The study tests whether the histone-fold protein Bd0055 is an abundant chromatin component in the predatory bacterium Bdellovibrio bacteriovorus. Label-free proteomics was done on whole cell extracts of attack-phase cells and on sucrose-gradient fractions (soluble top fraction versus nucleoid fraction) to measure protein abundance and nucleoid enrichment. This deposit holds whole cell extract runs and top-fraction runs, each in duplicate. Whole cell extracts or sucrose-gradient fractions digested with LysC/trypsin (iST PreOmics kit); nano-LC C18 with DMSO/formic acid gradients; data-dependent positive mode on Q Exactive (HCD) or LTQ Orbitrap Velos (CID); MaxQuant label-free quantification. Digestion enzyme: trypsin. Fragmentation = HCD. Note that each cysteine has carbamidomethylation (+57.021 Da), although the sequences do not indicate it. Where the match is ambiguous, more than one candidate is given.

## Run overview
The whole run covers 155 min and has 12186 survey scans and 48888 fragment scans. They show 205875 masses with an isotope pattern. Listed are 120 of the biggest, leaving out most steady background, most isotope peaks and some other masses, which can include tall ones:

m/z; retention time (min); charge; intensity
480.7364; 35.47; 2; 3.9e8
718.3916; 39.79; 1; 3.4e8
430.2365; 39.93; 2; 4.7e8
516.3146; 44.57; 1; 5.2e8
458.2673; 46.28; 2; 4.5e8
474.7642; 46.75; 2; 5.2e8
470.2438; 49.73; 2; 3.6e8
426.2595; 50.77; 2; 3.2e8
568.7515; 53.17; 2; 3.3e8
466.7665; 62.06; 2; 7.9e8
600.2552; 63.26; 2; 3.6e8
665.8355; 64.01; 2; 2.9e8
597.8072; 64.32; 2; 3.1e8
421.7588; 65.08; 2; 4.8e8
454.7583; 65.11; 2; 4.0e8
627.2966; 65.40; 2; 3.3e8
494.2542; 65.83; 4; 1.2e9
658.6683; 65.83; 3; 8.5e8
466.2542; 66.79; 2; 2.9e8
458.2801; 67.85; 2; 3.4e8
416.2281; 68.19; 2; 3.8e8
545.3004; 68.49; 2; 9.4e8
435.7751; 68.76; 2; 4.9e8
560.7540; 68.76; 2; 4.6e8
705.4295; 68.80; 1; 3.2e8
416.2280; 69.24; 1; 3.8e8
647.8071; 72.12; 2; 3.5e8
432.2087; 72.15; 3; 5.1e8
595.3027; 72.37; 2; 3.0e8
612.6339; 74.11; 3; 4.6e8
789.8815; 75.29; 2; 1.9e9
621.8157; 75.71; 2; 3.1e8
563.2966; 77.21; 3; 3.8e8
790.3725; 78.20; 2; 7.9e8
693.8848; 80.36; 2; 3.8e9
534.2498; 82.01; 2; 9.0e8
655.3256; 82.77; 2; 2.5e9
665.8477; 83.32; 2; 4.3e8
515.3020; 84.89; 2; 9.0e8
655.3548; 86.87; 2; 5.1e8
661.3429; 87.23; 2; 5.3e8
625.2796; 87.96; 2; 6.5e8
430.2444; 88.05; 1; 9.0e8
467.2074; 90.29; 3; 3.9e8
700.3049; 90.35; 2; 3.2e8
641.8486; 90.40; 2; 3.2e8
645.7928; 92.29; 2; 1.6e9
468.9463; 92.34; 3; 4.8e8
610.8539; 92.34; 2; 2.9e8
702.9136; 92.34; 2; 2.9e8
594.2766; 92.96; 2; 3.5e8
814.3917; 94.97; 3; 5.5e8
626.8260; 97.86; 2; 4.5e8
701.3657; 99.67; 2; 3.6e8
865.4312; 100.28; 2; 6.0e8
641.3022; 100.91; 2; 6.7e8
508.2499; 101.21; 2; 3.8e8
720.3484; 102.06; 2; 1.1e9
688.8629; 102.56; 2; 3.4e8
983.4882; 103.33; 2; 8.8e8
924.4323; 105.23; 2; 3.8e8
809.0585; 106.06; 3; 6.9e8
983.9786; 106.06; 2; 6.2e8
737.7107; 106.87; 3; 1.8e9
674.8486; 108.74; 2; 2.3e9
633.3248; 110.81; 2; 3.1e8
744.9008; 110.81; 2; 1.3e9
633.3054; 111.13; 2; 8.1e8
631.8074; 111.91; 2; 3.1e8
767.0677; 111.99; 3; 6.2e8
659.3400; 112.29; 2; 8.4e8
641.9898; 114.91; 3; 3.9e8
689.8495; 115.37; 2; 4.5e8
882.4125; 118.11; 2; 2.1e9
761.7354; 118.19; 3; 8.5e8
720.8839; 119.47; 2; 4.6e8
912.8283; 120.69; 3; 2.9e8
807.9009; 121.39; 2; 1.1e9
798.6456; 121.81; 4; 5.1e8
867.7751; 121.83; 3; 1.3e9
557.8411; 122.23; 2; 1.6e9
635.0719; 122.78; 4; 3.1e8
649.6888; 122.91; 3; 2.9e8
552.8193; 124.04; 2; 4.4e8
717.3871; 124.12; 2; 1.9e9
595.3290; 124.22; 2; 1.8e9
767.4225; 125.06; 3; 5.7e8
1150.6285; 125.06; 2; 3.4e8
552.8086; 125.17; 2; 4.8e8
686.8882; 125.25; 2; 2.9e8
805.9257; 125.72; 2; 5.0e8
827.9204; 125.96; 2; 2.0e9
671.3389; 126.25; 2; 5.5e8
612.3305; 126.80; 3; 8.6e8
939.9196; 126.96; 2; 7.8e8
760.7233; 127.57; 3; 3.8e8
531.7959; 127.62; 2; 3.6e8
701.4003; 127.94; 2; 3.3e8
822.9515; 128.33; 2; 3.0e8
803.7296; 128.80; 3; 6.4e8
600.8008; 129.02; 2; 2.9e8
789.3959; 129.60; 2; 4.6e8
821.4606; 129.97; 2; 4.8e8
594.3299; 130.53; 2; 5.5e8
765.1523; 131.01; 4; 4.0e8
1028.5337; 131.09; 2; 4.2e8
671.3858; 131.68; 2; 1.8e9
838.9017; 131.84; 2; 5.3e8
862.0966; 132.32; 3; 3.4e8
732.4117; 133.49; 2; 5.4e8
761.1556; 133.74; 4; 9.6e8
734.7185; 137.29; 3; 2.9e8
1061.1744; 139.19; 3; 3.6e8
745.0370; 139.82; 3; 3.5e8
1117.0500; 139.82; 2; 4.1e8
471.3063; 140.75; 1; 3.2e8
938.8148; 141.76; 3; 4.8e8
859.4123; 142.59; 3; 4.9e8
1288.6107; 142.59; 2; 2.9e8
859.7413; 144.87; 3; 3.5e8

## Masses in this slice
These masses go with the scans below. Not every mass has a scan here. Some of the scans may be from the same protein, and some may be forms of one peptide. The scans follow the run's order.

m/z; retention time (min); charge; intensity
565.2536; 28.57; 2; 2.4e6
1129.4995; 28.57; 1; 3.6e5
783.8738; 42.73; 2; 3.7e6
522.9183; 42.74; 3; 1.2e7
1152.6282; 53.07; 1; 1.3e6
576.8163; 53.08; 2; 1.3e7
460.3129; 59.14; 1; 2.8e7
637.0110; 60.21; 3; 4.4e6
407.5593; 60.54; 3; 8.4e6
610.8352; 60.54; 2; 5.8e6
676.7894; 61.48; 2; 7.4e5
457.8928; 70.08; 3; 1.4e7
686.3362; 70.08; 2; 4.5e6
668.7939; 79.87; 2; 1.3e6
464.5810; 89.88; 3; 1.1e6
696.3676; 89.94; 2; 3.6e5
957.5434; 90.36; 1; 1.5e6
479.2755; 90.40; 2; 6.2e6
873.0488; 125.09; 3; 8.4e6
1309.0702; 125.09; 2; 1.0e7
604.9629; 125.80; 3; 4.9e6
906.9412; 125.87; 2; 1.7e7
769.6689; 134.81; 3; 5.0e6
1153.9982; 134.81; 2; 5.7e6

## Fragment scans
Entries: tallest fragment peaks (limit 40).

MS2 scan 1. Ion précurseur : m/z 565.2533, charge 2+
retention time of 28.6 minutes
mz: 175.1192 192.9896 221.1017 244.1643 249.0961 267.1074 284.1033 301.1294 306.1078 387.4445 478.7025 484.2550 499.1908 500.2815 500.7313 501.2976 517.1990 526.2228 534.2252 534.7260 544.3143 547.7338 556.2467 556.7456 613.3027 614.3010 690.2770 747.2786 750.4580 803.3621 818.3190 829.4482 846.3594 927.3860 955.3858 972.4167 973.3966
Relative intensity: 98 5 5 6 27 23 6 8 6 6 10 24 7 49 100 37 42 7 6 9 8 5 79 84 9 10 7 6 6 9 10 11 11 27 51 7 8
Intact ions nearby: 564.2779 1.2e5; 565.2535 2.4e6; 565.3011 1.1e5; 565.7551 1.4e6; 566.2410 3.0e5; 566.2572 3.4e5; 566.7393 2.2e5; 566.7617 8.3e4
Best candidate: EHLDETAHR with a sodium ion in place of a proton (+21.982 Da) (unlocalised)
Estimated probability: 90%
Matched peaks: y1 = 175.12, b2-18 = 249.10, b2 = 267.11, y4 = 484.26, b4-18 = 499.19, y8^2 = 500.73, b4 = 517.20, precursor-18^2 = 556.25, precursor-17^2 = 556.75, y5 = 613.30, b6 = 747.28, b7 = 818.32, y7-17 = 846.36, a8 = 927.39, b8 = 955.39

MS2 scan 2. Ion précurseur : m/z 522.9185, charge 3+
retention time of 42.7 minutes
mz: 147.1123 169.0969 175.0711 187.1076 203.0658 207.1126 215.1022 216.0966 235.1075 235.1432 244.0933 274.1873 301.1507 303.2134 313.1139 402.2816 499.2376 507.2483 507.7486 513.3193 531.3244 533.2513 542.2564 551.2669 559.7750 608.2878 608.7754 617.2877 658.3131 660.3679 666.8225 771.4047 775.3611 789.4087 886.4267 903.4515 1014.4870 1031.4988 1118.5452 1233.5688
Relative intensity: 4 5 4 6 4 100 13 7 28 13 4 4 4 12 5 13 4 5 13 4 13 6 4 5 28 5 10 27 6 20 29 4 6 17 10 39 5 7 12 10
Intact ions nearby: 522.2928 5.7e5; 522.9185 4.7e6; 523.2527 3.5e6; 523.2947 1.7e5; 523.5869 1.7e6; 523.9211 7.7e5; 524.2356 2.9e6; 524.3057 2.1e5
Best candidate: AYVDSQNEEEVRK
Estimated probability: 99%
Matched peaks: y1 = 147.11, internal DS-28 = 175.07, internal VD-28 = 187.11, internal DS = 203.07, a2 = 207.11, internal VD = 215.10, internal SQ = 216.10, b2 = 235.11, internal NE = 244.09, y2 = 303.21, y3 = 402.28, y12^3 = 499.24, y8-18^2 = 507.25, y8-17^2 = 507.75, y4 = 531.32, y9-17^2 = 551.27, y9^2 = 559.78, y10-18^2 = 608.29, y10-17^2 = 608.78, y10^2 = 617.29, y11-17^2 = 658.31, y5 = 660.37, y11^2 = 666.82, y6-18 = 771.40, y6 = 789.41, y7-17 = 886.43, y7 = 903.45, y8-17 = 1014.49, y9 = 1118.55, y10 = 1233.57

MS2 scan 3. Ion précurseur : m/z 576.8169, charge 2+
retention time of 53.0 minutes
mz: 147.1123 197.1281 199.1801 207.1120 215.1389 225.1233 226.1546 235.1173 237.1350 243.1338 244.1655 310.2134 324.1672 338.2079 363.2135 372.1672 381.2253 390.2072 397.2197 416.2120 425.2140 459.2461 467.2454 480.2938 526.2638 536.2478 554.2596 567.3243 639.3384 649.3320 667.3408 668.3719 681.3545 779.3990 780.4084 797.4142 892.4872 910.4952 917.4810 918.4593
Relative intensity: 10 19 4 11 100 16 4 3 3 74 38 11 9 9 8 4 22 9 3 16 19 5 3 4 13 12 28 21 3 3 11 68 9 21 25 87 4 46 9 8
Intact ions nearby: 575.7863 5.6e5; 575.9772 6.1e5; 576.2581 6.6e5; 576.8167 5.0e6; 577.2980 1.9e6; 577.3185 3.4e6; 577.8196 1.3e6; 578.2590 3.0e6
Best candidate: ELIETSVHPK
Estimated probability: 99%
Matched peaks: y1 = 147.11, a2 = 215.14, b2-18 = 225.12, y2-18 = 226.15, internal HP = 235.12, internal VH = 237.14, b2 = 243.13, y2 = 244.17, internal SVH = 324.17, b3-18 = 338.21, y3-18 = 363.21, y3 = 381.23, y7-18^2 = 390.21, internal TSVH = 425.21, b4-18 = 467.25, y4 = 480.29, y5 = 567.32, y6 = 668.37, y7-18 = 779.40, y7 = 797.41, y8-18 = 892.49, y8 = 910.50

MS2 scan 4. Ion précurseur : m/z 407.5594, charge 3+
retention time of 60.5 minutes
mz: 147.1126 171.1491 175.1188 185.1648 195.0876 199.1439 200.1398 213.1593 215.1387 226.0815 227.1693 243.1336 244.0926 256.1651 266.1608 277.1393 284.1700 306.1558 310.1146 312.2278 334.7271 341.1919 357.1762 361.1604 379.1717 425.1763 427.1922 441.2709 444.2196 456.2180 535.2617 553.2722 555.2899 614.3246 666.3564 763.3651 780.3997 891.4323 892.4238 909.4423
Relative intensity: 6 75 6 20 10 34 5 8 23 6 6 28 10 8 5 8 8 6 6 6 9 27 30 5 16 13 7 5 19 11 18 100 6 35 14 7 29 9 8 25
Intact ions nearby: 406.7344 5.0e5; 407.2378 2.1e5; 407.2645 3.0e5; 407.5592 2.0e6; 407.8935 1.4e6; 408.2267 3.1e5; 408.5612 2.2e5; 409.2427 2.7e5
Best candidate: VVIENLPDGHK
Estimated probability: 99%
Matched peaks: y1 = 147.11, a2 = 171.15, internal VI-28 = 185.16, internal GH = 195.09, b2 = 199.14, internal VI = 213.16, internal IE-28 = 215.14, internal EN-18 = 226.08, internal IE = 243.13, internal EN = 244.09, y2-18 = 266.16, y5^2 = 277.14, y2 = 284.17, internal DGH = 310.11, b3 = 312.23, y3 = 341.19, internal IEN = 357.18, b4 = 441.27, y4 = 456.22, y5-18 = 535.26, y5 = 553.27, y6 = 666.36, y7-17 = 763.37, y7 = 780.40, y8-18 = 891.43, y8 = 909.44

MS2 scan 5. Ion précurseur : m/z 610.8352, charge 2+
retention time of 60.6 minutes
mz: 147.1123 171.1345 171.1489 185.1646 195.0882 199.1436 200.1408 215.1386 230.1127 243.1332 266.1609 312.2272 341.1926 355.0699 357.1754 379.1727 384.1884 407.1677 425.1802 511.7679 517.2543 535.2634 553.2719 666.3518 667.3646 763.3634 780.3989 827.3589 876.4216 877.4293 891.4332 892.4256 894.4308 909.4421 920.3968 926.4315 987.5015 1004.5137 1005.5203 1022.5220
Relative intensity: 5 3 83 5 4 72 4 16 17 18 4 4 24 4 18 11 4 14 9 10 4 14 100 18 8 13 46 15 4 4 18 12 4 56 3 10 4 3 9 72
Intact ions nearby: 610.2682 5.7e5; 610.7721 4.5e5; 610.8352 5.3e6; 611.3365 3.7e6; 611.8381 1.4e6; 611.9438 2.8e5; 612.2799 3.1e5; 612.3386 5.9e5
The same neutral mass as scan 4, in a different charge state and at about the same time. Shared peaks include scan 4's b2, b3, y1, y3, y5, y6, y7 and y8.
Best candidate: VVIENLPDGHK
Estimated probability: 99%
Matched peaks: y1 = 147.11, a2 = 171.15, internal GH = 195.09, b2 = 199.14, internal IE-28 = 215.14, internal IE = 243.13, y2-18 = 266.16, b3 = 312.23, y3 = 341.19, internal IEN = 357.18, internal PDGH = 407.17, y9^2 = 511.77, y5-18 = 535.26, y5 = 553.27, y6 = 666.35, y7 = 780.40, y8-18 = 891.43, y8 = 909.44, y9-18 = 1004.51, y9 = 1022.52

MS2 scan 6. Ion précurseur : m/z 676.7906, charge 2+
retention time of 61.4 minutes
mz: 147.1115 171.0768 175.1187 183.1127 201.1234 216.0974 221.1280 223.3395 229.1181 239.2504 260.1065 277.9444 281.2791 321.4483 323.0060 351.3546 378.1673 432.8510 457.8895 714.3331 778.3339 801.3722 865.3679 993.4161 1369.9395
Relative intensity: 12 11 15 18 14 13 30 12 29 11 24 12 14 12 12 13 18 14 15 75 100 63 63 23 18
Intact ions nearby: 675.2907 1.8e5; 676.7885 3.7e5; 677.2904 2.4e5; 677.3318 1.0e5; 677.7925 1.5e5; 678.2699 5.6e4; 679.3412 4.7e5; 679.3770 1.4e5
Best candidate: IDMQSPNM(ox)NMR
Estimated probability: 60%
Alternative assignments: IDMQSPNMNM(ox)R (40%)
Matched peaks, assuming the first: y1 = 175.12, a2 = 201.12, b2 = 229.12, y6-64 = 714.33, y6 = 778.33, y7-64 = 801.37, y7 = 865.37, y8 = 993.42

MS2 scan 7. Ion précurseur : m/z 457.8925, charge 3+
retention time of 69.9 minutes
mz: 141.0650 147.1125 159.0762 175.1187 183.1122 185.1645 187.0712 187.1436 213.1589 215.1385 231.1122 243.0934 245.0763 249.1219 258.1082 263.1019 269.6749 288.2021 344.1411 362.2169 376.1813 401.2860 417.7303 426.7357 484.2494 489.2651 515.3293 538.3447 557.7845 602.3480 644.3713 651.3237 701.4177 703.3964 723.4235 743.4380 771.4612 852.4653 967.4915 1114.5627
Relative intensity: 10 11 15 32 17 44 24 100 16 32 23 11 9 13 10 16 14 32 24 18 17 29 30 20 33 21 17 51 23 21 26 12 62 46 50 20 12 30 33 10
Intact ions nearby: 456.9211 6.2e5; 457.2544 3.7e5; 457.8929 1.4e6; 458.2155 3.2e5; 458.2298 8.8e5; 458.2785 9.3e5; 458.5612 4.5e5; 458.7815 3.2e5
Best candidate: AGEFDEGQHILR
Estimated probability: 99%
Matched peaks: internal GE-28 = 159.08, y1 = 175.12, internal GE = 187.07, internal DE = 245.08, b3 = 258.11, internal FD = 263.10, y4^2 = 269.67, y2 = 288.20, y6^2 = 362.22, y3 = 401.29, y7-18^2 = 417.73, y7^2 = 426.74, y8^2 = 484.25, y4 = 538.34, y9^2 = 557.78, y6 = 723.42, y7 = 852.47, y8 = 967.49, y9 = 1114.56
Probable co-eluting peptide: TIVIINDK, charge 2, m/z 458.28; its peaks: y1 = 147.11, b2 = 215.14, y3 = 376.18, y4 = 489.27, y5 = 602.35, y6 = 701.42

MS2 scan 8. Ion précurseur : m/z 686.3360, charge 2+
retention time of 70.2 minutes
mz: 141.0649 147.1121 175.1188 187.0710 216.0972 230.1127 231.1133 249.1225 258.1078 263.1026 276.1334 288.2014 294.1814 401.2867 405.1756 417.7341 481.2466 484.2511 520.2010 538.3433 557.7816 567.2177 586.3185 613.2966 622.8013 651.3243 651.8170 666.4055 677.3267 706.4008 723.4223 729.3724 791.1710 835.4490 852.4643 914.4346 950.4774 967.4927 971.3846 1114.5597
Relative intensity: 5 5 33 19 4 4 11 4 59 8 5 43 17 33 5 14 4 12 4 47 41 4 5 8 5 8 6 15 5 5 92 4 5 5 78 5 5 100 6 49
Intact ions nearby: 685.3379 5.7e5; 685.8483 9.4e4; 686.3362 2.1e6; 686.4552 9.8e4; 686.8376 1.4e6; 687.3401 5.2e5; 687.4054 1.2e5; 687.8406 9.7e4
Same neutral mass as scan 7, in a different charge state and at about the same time. Recurring here: that scan's y3, y4, y6, y7, y8, y8^2, y9 and y9^2.
Best candidate: AGEFDEGQHILR
Estimated probability: 99%
Matched peaks: y1 = 175.12, internal GE = 187.07, a3 = 230.11, b3 = 258.11, internal FD = 263.10, y2 = 288.20, y3 = 401.29, b4 = 405.18, y7-18^2 = 417.73, y8^2 = 484.25, b5 = 520.20, y4 = 538.34, y9^2 = 557.78, y10-18^2 = 613.30, y5 = 666.41, precursor-18^2 = 677.33, y6-17 = 706.40, y6 = 723.42, y7-17 = 835.45, y7 = 852.46, y8-17 = 950.48, y8 = 967.49, b9 = 971.38, y9 = 1114.56

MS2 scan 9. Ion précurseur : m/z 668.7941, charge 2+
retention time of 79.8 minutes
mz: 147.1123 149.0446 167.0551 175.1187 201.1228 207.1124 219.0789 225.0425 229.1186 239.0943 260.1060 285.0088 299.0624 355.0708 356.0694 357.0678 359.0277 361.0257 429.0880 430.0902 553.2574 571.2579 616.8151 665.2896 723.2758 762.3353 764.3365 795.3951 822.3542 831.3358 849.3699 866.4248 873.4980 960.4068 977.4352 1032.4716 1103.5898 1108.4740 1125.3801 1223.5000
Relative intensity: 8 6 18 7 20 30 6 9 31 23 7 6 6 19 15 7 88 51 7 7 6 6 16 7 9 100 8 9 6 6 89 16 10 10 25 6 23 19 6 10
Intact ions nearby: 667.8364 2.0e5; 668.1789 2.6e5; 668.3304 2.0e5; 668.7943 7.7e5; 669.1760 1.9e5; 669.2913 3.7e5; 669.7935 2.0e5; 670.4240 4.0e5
Best candidate: IDMQSPNMNMR
Estimated probability: 99%
Matched peaks: y1 = 175.12, a2 = 201.12, b2 = 229.12, internal MQ = 260.11, y5 = 665.29, y6 = 762.34, y7 = 849.37, y8-17 = 960.41, y8 = 977.44, y9 = 1108.47, y10 = 1223.50

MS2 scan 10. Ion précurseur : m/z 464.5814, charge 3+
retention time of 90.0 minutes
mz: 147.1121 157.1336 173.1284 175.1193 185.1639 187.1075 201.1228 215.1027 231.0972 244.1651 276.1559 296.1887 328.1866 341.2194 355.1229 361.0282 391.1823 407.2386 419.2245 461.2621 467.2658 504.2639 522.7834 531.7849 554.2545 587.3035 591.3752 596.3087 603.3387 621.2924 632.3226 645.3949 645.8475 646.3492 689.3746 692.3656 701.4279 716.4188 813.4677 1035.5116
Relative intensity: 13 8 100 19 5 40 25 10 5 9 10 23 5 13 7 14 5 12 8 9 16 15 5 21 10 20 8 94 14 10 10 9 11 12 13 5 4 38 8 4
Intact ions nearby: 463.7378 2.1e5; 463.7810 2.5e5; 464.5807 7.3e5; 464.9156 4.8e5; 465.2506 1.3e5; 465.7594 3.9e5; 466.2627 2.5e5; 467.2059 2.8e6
Best candidate: TVEENLDLFRR
Estimated probability: 99%
Matched peaks: a2 = 173.13, y1 = 175.12, b2 = 201.12, y4^2 = 296.19, y3-17 = 461.26, y7^2 = 467.27, y8-18^2 = 522.78, y8^2 = 531.78, y9-18^2 = 587.30, y4 = 591.38, y9^2 = 596.31, y10^2 = 645.85, y10^2 13C = 646.35, y5-17 = 689.37

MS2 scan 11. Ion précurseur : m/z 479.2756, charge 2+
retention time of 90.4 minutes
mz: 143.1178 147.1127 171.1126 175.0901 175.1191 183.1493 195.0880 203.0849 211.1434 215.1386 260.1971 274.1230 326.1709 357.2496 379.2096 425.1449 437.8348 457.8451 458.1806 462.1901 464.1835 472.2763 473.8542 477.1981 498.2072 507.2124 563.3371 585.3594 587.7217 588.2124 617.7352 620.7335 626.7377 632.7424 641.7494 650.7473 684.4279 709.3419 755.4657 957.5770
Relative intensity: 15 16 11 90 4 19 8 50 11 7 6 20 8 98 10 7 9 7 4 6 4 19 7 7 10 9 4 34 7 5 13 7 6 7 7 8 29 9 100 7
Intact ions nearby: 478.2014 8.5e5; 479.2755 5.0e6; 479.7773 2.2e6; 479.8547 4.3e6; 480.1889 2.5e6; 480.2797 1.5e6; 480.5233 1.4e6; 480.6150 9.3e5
Best candidate: AMAVLDPIK
Estimated probability: 99%
Matched peaks: internal AV-28 = 143.12, y1 = 147.11, internal AV = 171.11, a2 = 175.09, internal PI-28 = 183.15, b2 = 203.08, internal PI = 211.14, y2 = 260.20, b3 = 274.12, internal LDP = 326.17, y3 = 357.25, y4 = 472.28, y5 = 585.36, y6 = 684.43, y7 = 755.47

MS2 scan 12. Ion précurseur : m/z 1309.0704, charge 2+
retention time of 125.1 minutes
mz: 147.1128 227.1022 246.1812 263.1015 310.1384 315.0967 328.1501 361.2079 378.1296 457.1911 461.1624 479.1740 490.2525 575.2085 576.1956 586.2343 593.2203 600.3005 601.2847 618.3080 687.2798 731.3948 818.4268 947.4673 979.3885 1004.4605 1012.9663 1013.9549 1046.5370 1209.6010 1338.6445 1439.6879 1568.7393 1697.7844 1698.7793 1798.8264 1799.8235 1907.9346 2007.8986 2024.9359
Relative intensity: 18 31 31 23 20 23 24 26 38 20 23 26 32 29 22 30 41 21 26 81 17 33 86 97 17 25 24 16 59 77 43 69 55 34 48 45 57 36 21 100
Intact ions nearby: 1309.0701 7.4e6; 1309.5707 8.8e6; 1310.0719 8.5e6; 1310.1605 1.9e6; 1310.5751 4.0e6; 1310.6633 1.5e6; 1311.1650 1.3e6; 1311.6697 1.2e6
Best candidate: FDDTNPETEETEYVESIQEDVK
Estimated probability: 99%
Matched peaks: y1 = 147.11, internal PE = 227.10, y2 = 246.18, b2 = 263.10, internal PET-18 = 310.14, internal PET = 328.15, y3 = 361.21, b3 = 378.13, internal PETE = 457.19, b4-18 = 461.16, b4 = 479.17, y4 = 490.25, b5-18 = 575.21, b5-17 = 576.20, internal PETEE = 586.23, b5 = 593.22, y5-18 = 600.30, y5-17 = 601.28, y5 = 618.31, internal PETEET = 687.28, y6 = 731.39, y7 = 818.43, y8 = 947.47, y17^2 = 1012.97, y9 = 1046.54, y10 = 1209.60, y11 = 1338.64, y12 = 1439.69, y13 = 1568.74, y14 = 1697.78, y14 13C = 1698.78, y15 = 1798.83, y15 13C = 1799.82, y17-17 = 2007.90, y17 = 2024.94

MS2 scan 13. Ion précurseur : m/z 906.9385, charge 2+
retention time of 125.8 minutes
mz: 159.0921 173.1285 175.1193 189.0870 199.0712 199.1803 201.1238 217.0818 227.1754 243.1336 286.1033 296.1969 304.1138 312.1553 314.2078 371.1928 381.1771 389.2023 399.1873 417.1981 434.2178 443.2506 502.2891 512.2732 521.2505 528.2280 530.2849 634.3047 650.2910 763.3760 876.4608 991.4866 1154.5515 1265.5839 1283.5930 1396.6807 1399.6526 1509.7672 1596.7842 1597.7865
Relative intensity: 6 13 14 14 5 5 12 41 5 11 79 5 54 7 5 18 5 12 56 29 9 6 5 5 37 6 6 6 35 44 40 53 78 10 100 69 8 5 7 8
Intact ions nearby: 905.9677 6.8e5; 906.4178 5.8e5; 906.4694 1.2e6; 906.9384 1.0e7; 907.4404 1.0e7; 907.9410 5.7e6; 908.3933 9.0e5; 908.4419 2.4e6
Best candidate: SESIIEYDILESCVR
Estimated probability: 99%
Matched peaks: internal SI-28 = 173.13, y1 = 175.12, a2 = 189.09, b2-18 = 199.07, internal II-28 = 199.18, internal SI = 201.12, b2 = 217.08, internal II = 227.18, internal IE = 243.13, b3-18 = 286.10, internal SII-18 = 296.20, b3 = 304.11, internal SII = 314.21, a4 = 389.20, b4-18 = 399.19, b4 = 417.20, y3 = 434.22, internal ESII = 443.25, a5 = 502.29, b5-18 = 512.27, y4 = 521.25, b5 = 530.28, y5 = 650.29, y6 = 763.38, y7 = 876.46, y8 = 991.49, y9 = 1154.55, y10-18 = 1265.58, y10 = 1283.59, y11 = 1396.68, y12 = 1509.77, y13 = 1596.78, y13 13C = 1597.79

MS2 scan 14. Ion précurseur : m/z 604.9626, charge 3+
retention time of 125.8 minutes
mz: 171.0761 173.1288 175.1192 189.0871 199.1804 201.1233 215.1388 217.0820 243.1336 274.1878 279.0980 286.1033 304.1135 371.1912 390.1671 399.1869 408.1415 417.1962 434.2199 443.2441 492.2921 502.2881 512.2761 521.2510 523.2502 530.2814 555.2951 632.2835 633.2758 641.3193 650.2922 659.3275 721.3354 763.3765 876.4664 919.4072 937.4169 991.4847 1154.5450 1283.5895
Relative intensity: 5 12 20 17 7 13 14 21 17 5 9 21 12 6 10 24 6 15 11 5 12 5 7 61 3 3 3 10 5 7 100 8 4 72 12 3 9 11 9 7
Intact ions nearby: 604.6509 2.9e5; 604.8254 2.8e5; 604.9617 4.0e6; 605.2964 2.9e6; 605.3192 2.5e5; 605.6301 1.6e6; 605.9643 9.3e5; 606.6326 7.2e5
The same neutral mass as scan 13, at another charge and at about the same time. Recurring here: that scan's y3, y4, y5, y6, y7, y8, y9 and y10.
Best candidate: SESIIEYDILESCVR
Estimated probability: 99%
Matched peaks: internal SI-28 = 173.13, y1 = 175.12, a2 = 189.09, internal SI = 201.12, internal IE-28 = 215.14, b2 = 217.08, internal IE = 243.13, y2 = 274.19, internal YD = 279.10, b3-18 = 286.10, b3 = 304.11, b4-18 = 399.19, internal EYD = 408.14, b4 = 417.20, y3 = 434.22, a5 = 502.29, b5-18 = 512.28, y4 = 521.25, b5 = 530.28, y5-18 = 632.28, b6-18 = 641.32, y5 = 650.29, b6 = 659.33, y6 = 763.38, y7 = 876.47, b8-18 = 919.41, b8 = 937.42, y8 = 991.48, y9 = 1154.55, y10 = 1283.59

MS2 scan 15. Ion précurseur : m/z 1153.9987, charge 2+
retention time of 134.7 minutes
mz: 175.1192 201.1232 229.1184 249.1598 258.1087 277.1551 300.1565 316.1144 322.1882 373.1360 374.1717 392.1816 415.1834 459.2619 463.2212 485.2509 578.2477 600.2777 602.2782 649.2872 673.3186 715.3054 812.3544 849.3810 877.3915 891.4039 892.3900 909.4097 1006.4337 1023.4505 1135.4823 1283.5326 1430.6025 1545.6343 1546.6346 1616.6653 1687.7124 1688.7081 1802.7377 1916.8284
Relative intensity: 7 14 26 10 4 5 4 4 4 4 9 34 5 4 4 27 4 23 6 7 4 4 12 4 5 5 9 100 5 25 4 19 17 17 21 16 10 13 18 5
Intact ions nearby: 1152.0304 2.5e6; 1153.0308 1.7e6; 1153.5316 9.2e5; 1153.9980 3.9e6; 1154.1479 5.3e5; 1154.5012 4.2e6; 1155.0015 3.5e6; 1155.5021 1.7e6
Best candidate: EVYIDAADFMENPPDDYFR
Estimated probability: 99%
Matched peaks: y1 = 175.12, a2 = 201.12, b2 = 229.12, internal YI-28 = 249.16, internal DAA = 258.11, internal YI = 277.16, internal IDA = 300.16, y2 = 322.19, internal DAAD = 373.14, b3-18 = 374.17, b3 = 392.18, internal YIDA = 463.22, y3 = 485.25, y4 = 600.28, b5-18 = 602.28, b6-18 = 673.32, y5 = 715.31, y6 = 812.35, b8 = 877.39, y7-18 = 891.40, y7-17 = 892.39, y7 = 909.41, y8 = 1023.45, y10 = 1283.53, y11 = 1430.60, y12 = 1545.63, y12 13C = 1546.63, y13 = 1616.67, y14 = 1687.71, y14 13C = 1688.71, y15 = 1802.74

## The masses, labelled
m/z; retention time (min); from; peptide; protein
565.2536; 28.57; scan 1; EHLDETAHR with a sodium ion in place of a proton (+21.982 Da) (unlocalised); glnS
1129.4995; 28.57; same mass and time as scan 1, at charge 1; EHLDETAHR with a sodium ion in place of a proton (+21.982 Da); the site is not settled; glnS
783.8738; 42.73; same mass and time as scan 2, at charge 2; AYVDSQNEEEVRK; glnS
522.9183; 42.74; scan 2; AYVDSQNEEEVRK; glnS
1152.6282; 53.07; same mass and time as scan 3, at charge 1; ELIETSVHPK; glnS
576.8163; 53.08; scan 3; ELIETSVHPK; glnS
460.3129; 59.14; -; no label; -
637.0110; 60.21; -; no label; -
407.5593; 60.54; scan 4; VVIENLPDGHK; glnS
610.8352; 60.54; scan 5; VVIENLPDGHK; glnS
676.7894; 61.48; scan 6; IDMQSPNM(ox)NMR (site uncertain); glnS
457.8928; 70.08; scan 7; AGEFDEGQHILR; glnS
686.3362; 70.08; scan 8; AGEFDEGQHILR; glnS
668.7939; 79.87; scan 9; IDMQSPNMNMR; glnS
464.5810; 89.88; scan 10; TVEENLDLFRR; glnS
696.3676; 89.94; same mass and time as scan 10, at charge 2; TVEENLDLFRR; glnS
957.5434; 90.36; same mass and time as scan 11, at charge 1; AMAVLDPIK; glnS
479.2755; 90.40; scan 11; AMAVLDPIK; glnS
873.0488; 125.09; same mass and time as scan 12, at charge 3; FDDTNPETEETEYVESIQEDVK; glnS
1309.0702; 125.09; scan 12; FDDTNPETEETEYVESIQEDVK; glnS
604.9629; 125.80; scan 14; SESIIEYDILESCVR; glnS
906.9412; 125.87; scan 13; SESIIEYDILESCVR; glnS
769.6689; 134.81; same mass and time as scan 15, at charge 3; EVYIDAADFMENPPDDYFR; glnS
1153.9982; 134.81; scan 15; EVYIDAADFMENPPDDYFR; glnS

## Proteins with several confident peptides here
- Scans 1, 2, 3, 4, 5, 6, 7, 8, 9, 10, 11, 12, 13, 14 and 15: 11 peptides of Glutamine--tRNA ligase (glnS, Q6MN89). These scans cover residues 75-96, 129-141, 159-169, 172-183, 186-196, 328-381 and 395-413 of its 564 residues.